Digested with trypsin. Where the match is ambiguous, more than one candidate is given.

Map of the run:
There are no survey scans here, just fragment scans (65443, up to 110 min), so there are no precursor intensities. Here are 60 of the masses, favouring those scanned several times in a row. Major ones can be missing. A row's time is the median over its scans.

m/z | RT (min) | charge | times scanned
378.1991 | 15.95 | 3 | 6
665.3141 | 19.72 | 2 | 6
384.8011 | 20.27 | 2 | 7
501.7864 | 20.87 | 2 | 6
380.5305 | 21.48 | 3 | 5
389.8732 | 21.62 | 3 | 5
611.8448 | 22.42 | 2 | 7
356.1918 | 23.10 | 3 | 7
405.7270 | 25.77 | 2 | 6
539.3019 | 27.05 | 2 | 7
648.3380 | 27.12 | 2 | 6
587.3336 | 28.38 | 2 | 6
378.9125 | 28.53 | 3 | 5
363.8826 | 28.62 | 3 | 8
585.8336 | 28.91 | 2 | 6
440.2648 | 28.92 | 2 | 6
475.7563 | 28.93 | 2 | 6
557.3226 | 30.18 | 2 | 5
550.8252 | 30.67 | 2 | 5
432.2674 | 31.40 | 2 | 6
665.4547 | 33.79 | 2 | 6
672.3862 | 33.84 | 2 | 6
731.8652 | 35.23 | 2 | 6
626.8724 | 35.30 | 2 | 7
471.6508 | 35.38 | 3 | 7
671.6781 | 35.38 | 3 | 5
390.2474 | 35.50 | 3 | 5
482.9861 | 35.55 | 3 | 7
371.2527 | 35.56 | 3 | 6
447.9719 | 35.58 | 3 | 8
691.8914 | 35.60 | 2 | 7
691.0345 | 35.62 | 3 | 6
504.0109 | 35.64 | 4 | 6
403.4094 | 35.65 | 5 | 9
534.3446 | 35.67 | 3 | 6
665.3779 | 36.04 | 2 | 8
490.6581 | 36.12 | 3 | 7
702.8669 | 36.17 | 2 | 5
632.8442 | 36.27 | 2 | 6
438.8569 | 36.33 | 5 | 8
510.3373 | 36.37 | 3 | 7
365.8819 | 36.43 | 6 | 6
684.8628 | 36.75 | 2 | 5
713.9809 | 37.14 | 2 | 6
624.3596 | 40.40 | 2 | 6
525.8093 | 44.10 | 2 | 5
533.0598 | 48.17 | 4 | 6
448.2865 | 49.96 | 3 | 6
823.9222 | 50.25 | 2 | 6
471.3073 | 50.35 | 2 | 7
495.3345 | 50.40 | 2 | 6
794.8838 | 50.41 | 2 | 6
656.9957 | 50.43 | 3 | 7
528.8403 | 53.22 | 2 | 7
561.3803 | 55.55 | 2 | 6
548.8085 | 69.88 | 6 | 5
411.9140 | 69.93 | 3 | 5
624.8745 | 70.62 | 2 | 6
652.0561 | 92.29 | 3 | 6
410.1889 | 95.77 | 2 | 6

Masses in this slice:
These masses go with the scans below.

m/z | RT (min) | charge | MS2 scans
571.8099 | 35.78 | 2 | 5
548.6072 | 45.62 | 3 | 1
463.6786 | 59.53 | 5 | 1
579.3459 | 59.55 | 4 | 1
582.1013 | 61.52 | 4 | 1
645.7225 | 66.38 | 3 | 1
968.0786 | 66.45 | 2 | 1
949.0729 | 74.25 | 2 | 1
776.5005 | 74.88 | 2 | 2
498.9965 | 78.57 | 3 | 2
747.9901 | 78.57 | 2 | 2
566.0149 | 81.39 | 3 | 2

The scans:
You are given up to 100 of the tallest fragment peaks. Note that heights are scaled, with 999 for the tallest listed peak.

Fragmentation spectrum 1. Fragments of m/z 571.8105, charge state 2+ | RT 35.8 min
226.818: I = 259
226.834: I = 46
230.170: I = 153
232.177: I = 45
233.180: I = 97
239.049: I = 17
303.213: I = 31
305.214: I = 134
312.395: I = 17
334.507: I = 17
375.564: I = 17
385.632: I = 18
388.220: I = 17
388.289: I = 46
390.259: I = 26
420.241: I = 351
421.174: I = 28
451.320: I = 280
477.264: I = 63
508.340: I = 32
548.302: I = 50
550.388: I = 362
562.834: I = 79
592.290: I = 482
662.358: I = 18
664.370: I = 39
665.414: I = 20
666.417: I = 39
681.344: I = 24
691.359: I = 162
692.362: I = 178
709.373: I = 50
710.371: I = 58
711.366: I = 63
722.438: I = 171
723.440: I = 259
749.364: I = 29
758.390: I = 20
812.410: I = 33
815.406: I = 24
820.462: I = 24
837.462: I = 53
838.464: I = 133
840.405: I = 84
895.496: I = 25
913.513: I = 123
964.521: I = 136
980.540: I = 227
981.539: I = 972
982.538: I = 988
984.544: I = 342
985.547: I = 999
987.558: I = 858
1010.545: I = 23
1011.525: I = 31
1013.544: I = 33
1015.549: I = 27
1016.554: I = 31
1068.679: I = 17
Suggested sequence: no peptide assigned

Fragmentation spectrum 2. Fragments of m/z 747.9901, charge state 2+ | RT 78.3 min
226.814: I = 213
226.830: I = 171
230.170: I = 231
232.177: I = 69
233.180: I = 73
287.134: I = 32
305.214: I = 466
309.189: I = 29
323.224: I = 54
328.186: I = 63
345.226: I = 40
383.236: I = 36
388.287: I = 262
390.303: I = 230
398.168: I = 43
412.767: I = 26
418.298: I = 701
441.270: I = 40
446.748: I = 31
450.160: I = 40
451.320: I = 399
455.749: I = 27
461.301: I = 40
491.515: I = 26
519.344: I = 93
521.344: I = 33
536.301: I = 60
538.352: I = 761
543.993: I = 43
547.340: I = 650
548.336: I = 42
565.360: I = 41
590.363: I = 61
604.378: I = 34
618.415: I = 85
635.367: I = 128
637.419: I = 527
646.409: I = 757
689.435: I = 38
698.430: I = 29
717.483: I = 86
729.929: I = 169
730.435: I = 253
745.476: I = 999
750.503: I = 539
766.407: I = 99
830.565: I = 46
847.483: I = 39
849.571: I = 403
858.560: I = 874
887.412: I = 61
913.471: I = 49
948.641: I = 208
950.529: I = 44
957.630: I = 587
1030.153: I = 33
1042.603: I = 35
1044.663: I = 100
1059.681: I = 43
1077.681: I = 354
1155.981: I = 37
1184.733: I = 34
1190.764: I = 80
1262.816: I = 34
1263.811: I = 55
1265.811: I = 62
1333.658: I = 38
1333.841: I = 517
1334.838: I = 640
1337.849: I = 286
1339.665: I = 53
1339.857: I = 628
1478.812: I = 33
Suggested sequence: (+304.21)-IEVVLVSK(+304.21)
Posterior probability: 0.99
Fragment annotation: 451.32 is y1+ +K(+304.21), 538.35 is y2+ +S, 637.42 is y3+ +V, 750.50 is y4+ +L, 849.57 is y5+ +V, 948.64 is y6+ +V, 1077.68 is y7+ +E, 418.30 is b1+ +(+304.21)-I, 547.34 is b2+ +E, 646.41 is b3+ +V, 745.48 is b4+ +V, 858.56 is b5+ +L, 957.63 is b6+ +V, 1044.66 is b7+ +S, 1059.68 is y7-H2O+, 390.30 is a1+, 519.34 is a2+, 618.42 is a3+, 717.48 is a4+, 830.57 is a5+, 328.19 is int EVV, 441.27 is int EVVL, 305.21 is intact tag

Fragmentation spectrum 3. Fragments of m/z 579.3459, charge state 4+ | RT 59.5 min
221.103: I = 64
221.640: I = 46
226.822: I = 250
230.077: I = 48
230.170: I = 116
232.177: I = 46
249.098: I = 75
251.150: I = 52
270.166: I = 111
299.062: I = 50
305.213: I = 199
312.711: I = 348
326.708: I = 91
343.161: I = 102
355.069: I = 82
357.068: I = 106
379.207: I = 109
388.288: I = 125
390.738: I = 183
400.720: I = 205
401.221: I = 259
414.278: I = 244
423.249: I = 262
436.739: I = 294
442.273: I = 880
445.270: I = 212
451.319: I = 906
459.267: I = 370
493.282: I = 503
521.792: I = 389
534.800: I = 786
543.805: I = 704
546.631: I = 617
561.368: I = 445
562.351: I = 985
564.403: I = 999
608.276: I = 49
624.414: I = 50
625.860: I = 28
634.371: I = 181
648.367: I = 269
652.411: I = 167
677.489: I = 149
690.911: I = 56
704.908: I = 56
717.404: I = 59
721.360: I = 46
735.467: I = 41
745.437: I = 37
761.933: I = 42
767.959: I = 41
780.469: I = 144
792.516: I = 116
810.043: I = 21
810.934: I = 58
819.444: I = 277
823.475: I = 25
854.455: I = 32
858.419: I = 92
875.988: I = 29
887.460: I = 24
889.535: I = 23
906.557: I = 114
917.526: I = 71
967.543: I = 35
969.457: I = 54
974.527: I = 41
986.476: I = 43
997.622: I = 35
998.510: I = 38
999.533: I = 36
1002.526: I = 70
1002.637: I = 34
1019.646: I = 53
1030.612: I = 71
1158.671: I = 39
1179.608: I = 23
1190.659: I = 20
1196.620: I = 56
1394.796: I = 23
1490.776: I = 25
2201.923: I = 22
Suggested sequence: (+304.21)-HPLQHIQHLNDILK(+304.21)
Posterior probability: 0.99
Fragment annotation: 451.32 is y1+ +K(+304.21), 564.40 is y2+ +L, 677.49 is y3+ +I, 792.52 is y4+ +D, 906.56 is y5+ +N, 1019.65 is y6+ +L, 767.96 is y10++, 442.27 is b1+ +(+304.21)-H, 221.64 is b1++, 270.17 is b2++ +P, 652.41 is b3+ +L, 326.71 is b3++, 780.47 is b4+ +Q, 390.74 is b4++, 917.53 is b5+ +H, 459.27 is b5++, 1030.61 is b6+ +I, 1158.67 is b7+ +Q, 648.37 is b8++ +H, 704.91 is b9++ +L, 761.93 is b10++ +N, 819.44 is b11++ +D, 546.63 is b11+++, 875.99 is b12++ +I, 889.54 is y5-NH3+, 445.27 is y5-NH3++, 634.37 is y8-NH3++, 690.91 is y9-NH3++, 823.48 is y11-NH3++, 810.93 is b11-NH3++, 414.28 is a1+, 624.41 is a3+, 230.08 is int ND, 251.15 is int HI, 343.16 is int LND, 379.21 is int LQH, 717.40 is int PLQHIQ, 305.21 is intact tag

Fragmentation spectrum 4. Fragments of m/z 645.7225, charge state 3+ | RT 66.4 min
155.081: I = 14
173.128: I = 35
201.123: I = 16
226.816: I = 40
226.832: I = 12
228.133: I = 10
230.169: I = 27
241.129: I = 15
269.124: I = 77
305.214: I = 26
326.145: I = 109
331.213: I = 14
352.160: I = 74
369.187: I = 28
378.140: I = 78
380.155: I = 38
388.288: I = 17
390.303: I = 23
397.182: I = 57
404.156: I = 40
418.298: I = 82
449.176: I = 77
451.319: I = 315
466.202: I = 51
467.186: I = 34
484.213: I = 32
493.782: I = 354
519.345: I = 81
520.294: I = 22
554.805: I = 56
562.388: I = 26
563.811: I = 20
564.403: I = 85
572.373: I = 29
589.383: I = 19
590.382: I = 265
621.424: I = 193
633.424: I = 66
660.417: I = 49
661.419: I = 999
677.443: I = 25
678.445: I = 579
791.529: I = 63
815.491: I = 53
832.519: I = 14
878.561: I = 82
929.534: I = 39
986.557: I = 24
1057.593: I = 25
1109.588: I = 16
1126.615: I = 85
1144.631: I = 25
Suggested sequence: (+304.21)-LTAAPGNGASIGGLK(+304.21)
Posterior probability: 0.99
Fragment annotation: 451.32 is y1+ +K(+304.21), 564.40 is y2+ +L, 621.42 is y3+ +G, 678.45 is y4+ +G, 791.53 is y5+ +I, 878.56 is y6+ +S, 418.30 is b1+ +(+304.21)-L, 519.35 is b2+ +T, 590.38 is b3+ +A, 661.42 is b4+ +A, 815.49 is b6+ +PG, 929.53 is b7+ +N, 986.56 is b8+ +G, 1057.59 is b9+ +A, 1144.63 is b10+ +S, 331.21 is y4-NH3++, 572.37 is b3-H2O+, 1126.62 is b10-H2O+, 390.30 is a1+, 562.39 is a3+, 633.42 is a4+, 155.08 is int PG, 173.13 is int SI-CO, 201.12 is int SI, 228.13 is int IGG, 269.12 is int PGN, 326.15 is int PGNG, 397.18 is int PGNGA, 484.21 is int PGNGAS, 305.21 is intact tag

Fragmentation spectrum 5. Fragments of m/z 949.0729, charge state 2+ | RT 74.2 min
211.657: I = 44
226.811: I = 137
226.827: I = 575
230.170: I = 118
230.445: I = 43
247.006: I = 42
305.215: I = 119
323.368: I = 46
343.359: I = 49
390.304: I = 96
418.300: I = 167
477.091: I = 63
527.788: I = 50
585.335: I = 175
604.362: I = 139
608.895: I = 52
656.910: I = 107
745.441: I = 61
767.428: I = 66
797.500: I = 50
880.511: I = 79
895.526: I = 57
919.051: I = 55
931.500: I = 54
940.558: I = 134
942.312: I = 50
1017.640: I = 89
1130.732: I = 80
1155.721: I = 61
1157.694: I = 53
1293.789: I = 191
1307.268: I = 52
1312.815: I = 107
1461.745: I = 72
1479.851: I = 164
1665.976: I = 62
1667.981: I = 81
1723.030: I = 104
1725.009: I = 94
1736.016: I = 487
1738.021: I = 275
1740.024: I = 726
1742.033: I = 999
Suggested sequence: (+304.21)-LGEYLK(+304.21)PLAER
Posterior probability: 0.99
Fragment annotation: 585.34 is y5+, 1017.64 is y6+ +K(+304.21), 1130.73 is y7+ +L, 1293.79 is y8+ +Y, 1479.85 is y10+ +GE, 418.30 is b1+ +(+304.21)-L, 604.36 is b3+ +GE, 767.43 is b4+ +Y, 880.51 is b5+ +L, 1312.82 is b6+ +K(+304.21), 656.91 is b6++, 797.50 is b9++ +PLA, 1723.03 is b10+ +E, 390.30 is a1+, 940.56 is precursor-NH3++, 305.22 is intact tag

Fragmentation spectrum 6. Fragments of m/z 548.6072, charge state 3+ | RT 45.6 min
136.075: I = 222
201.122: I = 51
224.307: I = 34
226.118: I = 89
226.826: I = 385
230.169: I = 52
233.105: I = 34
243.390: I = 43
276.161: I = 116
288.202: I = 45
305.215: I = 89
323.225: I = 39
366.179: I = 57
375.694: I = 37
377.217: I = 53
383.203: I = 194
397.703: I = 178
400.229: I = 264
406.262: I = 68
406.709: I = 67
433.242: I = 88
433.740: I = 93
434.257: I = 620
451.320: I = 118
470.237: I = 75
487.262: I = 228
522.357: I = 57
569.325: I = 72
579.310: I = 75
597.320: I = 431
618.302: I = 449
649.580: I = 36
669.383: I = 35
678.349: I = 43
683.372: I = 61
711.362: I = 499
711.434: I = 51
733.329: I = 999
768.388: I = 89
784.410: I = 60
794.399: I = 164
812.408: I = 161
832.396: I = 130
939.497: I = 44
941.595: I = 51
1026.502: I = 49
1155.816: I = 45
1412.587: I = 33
Suggested sequence: (+304.21)-EYNTVDMSPQR
Posterior probability: 0.99
Fragment annotation: 400.23 is y3+ +PQR, 487.26 is y4+ +S, 618.30 is y5+ +M, 733.33 is y6+ +D, 832.40 is y7+ +V, 434.26 is b1+ +(+304.21)-E, 597.32 is b2+ +Y, 711.36 is b3+ +N, 812.41 is b4+ +T, 1026.50 is b6+ +VD, 383.20 is y3-NH3+, 470.24 is y4-NH3+, 579.31 is b2-H2O+, 794.40 is b4-H2O+, 406.26 is a1+, 569.33 is a2+, 683.37 is a3+, 784.41 is a4+, 201.12 is int TV, 226.12 is int PQ, 136.08 is imm(Y), 305.22 is intact tag

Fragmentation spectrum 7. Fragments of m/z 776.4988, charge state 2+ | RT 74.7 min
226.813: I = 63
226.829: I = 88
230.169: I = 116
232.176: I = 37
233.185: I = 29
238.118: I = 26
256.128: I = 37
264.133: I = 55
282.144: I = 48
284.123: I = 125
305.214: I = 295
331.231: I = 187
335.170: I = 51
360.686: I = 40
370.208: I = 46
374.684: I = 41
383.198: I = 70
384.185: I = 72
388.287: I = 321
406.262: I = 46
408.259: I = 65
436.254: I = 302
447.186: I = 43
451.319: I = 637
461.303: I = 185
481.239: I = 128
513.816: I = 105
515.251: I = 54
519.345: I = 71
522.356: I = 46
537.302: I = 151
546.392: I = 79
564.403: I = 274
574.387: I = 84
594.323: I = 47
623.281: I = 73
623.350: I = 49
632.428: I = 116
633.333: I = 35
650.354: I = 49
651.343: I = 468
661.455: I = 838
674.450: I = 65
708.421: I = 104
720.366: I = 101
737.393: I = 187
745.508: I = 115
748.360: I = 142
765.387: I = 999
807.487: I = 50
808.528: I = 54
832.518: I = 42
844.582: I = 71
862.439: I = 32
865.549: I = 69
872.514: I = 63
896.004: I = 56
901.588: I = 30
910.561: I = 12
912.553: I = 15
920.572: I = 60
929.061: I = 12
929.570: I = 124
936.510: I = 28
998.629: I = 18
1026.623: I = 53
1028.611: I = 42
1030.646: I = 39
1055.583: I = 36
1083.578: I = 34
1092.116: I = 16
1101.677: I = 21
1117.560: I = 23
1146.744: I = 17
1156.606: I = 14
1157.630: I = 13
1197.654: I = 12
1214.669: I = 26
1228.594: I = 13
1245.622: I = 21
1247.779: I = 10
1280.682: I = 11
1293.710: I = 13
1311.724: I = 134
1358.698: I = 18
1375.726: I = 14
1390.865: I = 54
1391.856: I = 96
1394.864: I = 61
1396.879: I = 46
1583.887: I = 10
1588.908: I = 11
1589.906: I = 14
Suggested sequence: (+304.21)-TLILVGEAK(+304.21)
Posterior probability: 0.99
Fragment annotation: 451.32 is y1+ +K(+304.21), 522.36 is y2+ +A, 708.42 is y4+ +GE, 807.49 is y5+ +V, 920.57 is y6+ +L, 1146.74 is y8+ +LI, 406.26 is b1+ +(+304.21)-T, 519.35 is b2+ +L, 632.43 is b3+ +I, 745.51 is b4+ +L, 844.58 is b5+ +V, 1030.65 is b7+ +GE, 1101.68 is b8+ +A, 305.21 is intact tag
Looks chimeric with: (+304.21)-MTNNPPSAQIK(+304.21)PGEYGFPLK(+304.21)/4 at m/z 776.19, with 537.30 is b2+, 564.40 is y2+, 651.34 is b3+, 661.46 is y3+, 765.39 is b4+, 808.53 is y4+, 862.44 is b5+, 865.55 is y5+, 1028.61 is y6+, 1117.56 is b8+, 1214.67 is y8+, 1245.62 is b9+, 1311.72 is y9+, 1358.70 is b10+

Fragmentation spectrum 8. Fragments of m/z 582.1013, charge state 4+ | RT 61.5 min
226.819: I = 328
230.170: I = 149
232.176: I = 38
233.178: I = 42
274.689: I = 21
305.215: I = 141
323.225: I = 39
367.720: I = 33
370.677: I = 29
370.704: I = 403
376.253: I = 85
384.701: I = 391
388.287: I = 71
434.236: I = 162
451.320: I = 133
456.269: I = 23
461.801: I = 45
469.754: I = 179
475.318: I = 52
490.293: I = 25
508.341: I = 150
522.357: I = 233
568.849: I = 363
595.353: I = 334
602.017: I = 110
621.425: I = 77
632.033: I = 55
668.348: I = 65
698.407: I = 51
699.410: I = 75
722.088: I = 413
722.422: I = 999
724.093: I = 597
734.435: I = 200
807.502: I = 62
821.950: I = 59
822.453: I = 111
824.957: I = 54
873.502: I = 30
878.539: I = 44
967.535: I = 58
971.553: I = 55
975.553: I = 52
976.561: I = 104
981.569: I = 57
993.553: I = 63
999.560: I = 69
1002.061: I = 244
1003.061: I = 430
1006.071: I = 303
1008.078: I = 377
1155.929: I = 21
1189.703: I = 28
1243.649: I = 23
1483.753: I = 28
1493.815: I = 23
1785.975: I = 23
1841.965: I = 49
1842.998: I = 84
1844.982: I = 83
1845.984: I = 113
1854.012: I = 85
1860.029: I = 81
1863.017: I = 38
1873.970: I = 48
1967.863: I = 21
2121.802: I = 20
Suggested sequence: (+304.21)-ANK(+304.21)VDWLRPDAK(+304.21)
Posterior probability: 0.99
Fragment annotation: 451.32 is y1+ +K(+304.21), 522.36 is y2+ +A, 734.44 is y4+ +PD, 367.72 is y4++, 1189.70 is y7+ +WLR, 595.35 is y7++, 376.25 is b1+ +(+304.21)-A, 490.29 is b2+ +N, 461.80 is b3++ +K(+304.21), 568.85 is b5++ +VD, 602.02 is b10+++, 873.50 is y5-NH3+, 305.22 is intact tag

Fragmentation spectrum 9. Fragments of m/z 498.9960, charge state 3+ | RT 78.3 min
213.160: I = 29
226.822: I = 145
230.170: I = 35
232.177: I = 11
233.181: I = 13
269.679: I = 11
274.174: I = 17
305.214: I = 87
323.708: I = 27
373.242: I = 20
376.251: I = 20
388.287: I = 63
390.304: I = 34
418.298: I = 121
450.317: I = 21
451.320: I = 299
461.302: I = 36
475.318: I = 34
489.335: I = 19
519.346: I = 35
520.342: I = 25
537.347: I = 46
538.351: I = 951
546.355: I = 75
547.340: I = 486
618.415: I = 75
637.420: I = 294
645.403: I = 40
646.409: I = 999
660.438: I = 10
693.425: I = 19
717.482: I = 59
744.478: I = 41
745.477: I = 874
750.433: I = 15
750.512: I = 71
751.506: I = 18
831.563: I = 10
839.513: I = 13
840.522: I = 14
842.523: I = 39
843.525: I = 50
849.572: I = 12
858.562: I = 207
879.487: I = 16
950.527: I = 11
The same neutral mass as scan 2, in a different charge state and at about the same time. Shared peaks include scan 2's b2+, b3+, b4+, b5+, y1+, y2+, y3+ and y5+.
Suggested sequence: (+304.21)-IEVVLVSK(+304.21)
Posterior probability: 0.99
Fragment annotation: 451.32 is y1+ +K(+304.21), 538.35 is y2+ +S, 269.68 is y2++, 637.42 is y3+ +V, 849.57 is y5+ +VL, 418.30 is b1+ +(+304.21)-I, 547.34 is b2+ +E, 646.41 is b3+ +V, 745.48 is b4+ +V, 858.56 is b5+ +L, 520.34 is y2-H2O+, 831.56 is y5-H2O+, 390.30 is a1+, 519.35 is a2+, 618.42 is a3+, 717.48 is a4+, 213.16 is int VL, 305.21 is intact tag

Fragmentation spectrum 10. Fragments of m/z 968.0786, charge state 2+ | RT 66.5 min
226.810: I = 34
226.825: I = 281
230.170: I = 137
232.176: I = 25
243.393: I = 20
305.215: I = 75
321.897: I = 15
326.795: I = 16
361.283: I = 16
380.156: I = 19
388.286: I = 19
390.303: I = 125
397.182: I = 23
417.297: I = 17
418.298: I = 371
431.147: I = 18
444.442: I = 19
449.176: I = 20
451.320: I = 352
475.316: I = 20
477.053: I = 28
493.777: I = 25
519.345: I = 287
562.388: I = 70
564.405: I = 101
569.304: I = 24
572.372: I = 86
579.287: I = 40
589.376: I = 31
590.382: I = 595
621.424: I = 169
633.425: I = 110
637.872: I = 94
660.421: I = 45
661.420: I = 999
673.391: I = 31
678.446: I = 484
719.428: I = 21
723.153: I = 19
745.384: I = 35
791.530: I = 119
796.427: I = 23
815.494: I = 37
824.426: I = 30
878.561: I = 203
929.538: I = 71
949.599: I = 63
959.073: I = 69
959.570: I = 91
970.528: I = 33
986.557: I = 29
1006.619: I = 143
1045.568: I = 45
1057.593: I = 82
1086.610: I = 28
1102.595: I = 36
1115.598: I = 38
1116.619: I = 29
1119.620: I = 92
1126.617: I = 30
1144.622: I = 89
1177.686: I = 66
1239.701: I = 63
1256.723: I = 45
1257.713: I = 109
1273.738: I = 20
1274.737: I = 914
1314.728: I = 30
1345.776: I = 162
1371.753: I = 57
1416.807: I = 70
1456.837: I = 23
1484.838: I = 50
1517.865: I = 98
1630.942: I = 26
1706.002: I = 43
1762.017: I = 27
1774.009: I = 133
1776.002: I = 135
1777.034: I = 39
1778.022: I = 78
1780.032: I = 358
Same neutral mass as scan 4, in a different charge state and at about the same time. Recurring here: that scan's b9+, b10+, y1+, y2+, y3+, y4+, y5+ and y6+.
Suggested sequence: (+304.21)-LTAAPGNGASIGGLK(+304.21)
Posterior probability: 0.99
Fragment annotation: 451.32 is y1+ +K(+304.21), 564.41 is y2+ +L, 621.42 is y3+ +G, 678.45 is y4+ +G, 791.53 is y5+ +I, 878.56 is y6+ +S, 949.60 is y7+ +A, 1006.62 is y8+ +G, 1177.69 is y10+ +GN, 1274.74 is y11+ +P, 637.87 is y11++, 1345.78 is y12+ +A, 673.39 is y12++, 1416.81 is y13+ +A, 1517.87 is y14+ +T, 418.30 is b1+ +(+304.21)-L, 519.35 is b2+ +T, 590.38 is b3+ +A, 661.42 is b4+ +A, 815.49 is b6+ +PG, 929.54 is b7+ +N, 986.56 is b8+ +G, 1057.59 is b9+ +A, 1144.62 is b10+ +S, 1257.71 is b11+ +I, 1314.73 is b12+ +G, 1371.75 is b13+ +G, 1484.84 is b14+ +L, 1256.72 is y11-H2O+, 572.37 is b3-H2O+, 1126.62 is b10-H2O+, 1239.70 is b11-H2O+, 390.30 is a1+, 562.39 is a3+, 633.43 is a4+, 1456.84 is a14+, 959.07 is precursor-H2O++, 959.57 is precursor-NH3++, 397.18 is int PGNGA, 305.22 is intact tag

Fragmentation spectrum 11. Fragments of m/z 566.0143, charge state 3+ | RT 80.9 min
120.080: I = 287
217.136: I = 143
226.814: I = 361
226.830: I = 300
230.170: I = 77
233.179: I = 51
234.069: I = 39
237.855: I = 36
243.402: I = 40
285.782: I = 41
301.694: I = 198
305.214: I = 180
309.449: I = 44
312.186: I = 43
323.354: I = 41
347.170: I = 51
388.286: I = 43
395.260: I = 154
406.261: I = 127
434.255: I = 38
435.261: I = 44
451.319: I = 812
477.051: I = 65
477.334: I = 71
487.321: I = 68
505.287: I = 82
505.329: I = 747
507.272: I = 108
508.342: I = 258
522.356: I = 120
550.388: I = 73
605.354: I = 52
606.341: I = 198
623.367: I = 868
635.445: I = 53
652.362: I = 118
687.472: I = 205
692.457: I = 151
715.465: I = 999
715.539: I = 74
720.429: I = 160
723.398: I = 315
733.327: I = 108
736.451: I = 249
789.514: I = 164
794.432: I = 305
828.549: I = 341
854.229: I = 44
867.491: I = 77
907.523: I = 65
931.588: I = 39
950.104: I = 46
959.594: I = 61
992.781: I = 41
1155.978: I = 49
Suggested sequence: (+304.21)-EAFAAIPGLAK(+304.21)
Posterior probability: 0.99
Fragment annotation: 451.32 is y1+ +K(+304.21), 522.36 is y2+ +A, 635.45 is y3+ +L, 692.46 is y4+ +G, 789.51 is y5+ +P, 395.26 is y5++, 487.32 is y7++ +AI, 434.26 is b1+ +(+304.21)-E, 505.29 is b2+ +A, 652.36 is b3+ +F, 723.40 is b4+ +A, 794.43 is b5+ +A, 907.52 is b6+ +I, 505.33 is y2-NH3+, 406.26 is a1+, 120.08 is imm(F), 305.21 is intact tag

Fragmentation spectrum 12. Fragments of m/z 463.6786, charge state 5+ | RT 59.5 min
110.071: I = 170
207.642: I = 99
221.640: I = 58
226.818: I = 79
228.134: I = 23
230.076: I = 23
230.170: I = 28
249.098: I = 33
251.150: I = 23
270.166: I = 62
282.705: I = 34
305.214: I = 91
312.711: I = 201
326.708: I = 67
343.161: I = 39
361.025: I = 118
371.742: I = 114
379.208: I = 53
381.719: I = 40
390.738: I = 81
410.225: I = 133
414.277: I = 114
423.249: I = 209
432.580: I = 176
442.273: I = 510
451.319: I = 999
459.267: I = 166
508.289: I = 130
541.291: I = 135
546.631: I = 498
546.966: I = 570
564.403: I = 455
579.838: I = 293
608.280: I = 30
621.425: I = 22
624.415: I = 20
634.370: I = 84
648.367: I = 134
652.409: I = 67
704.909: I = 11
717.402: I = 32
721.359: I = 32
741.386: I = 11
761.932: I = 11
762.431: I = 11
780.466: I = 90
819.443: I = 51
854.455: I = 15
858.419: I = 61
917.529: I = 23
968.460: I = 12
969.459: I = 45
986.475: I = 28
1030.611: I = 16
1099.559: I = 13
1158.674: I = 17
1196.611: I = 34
The same neutral mass as scan 3, in a different charge state and at about the same time. Shared peaks include that scan's b7+, b8++, b9++, b10++, b11++, b11+++, y1+ and y2+.
Suggested sequence: (+304.21)-HPLQHIQHLNDILK(+304.21)
Posterior probability: 0.99
Fragment annotation: 451.32 is y1+ +K(+304.21), 564.40 is y2+ +L, 282.71 is y2++, 442.27 is b1+ +(+304.21)-H, 221.64 is b1++, 270.17 is b2++ +P, 652.41 is b3+ +L, 326.71 is b3++, 780.47 is b4+ +Q, 390.74 is b4++, 917.53 is b5+ +H, 459.27 is b5++, 1030.61 is b6+ +I, 1158.67 is b7+ +Q, 579.84 is b7++, 648.37 is b8++ +H, 432.58 is b8+++, 704.91 is b9++ +L, 761.93 is b10++ +N, 508.29 is b10+++, 819.44 is b11++ +D, 546.63 is b11+++, 634.37 is y8-NH3++, 414.28 is a1+, 624.42 is a3+, 228.13 is int LN, 230.08 is int ND, 251.15 is int HI, 343.16 is int LND, 379.21 is int LQH, 717.40 is int PLQHIQ, 110.07 is imm(H), 305.21 is intact tag, 546.97 is b11+++ isotope, 762.43 is b10++ isotope

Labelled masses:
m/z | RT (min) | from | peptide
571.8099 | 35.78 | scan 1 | unlabelled
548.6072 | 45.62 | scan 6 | (+304.21)-EYNTVDMSPQR
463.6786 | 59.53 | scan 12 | (+304.21)-HPLQHIQHLNDILK(+304.21)
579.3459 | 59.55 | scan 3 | (+304.21)-HPLQHIQHLNDILK(+304.21)
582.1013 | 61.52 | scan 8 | (+304.21)-ANK(+304.21)VDWLRPDAK(+304.21)
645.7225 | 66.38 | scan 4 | (+304.21)-LTAAPGNGASIGGLK(+304.21)
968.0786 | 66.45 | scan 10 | (+304.21)-LTAAPGNGASIGGLK(+304.21)
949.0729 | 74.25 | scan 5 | (+304.21)-LGEYLK(+304.21)PLAER
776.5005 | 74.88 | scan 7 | (+304.21)-TLILVGEAK(+304.21)
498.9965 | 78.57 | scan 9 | (+304.21)-IEVVLVSK(+304.21)
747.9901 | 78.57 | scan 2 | (+304.21)-IEVVLVSK(+304.21)
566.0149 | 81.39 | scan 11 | (+304.21)-EAFAAIPGLAK(+304.21)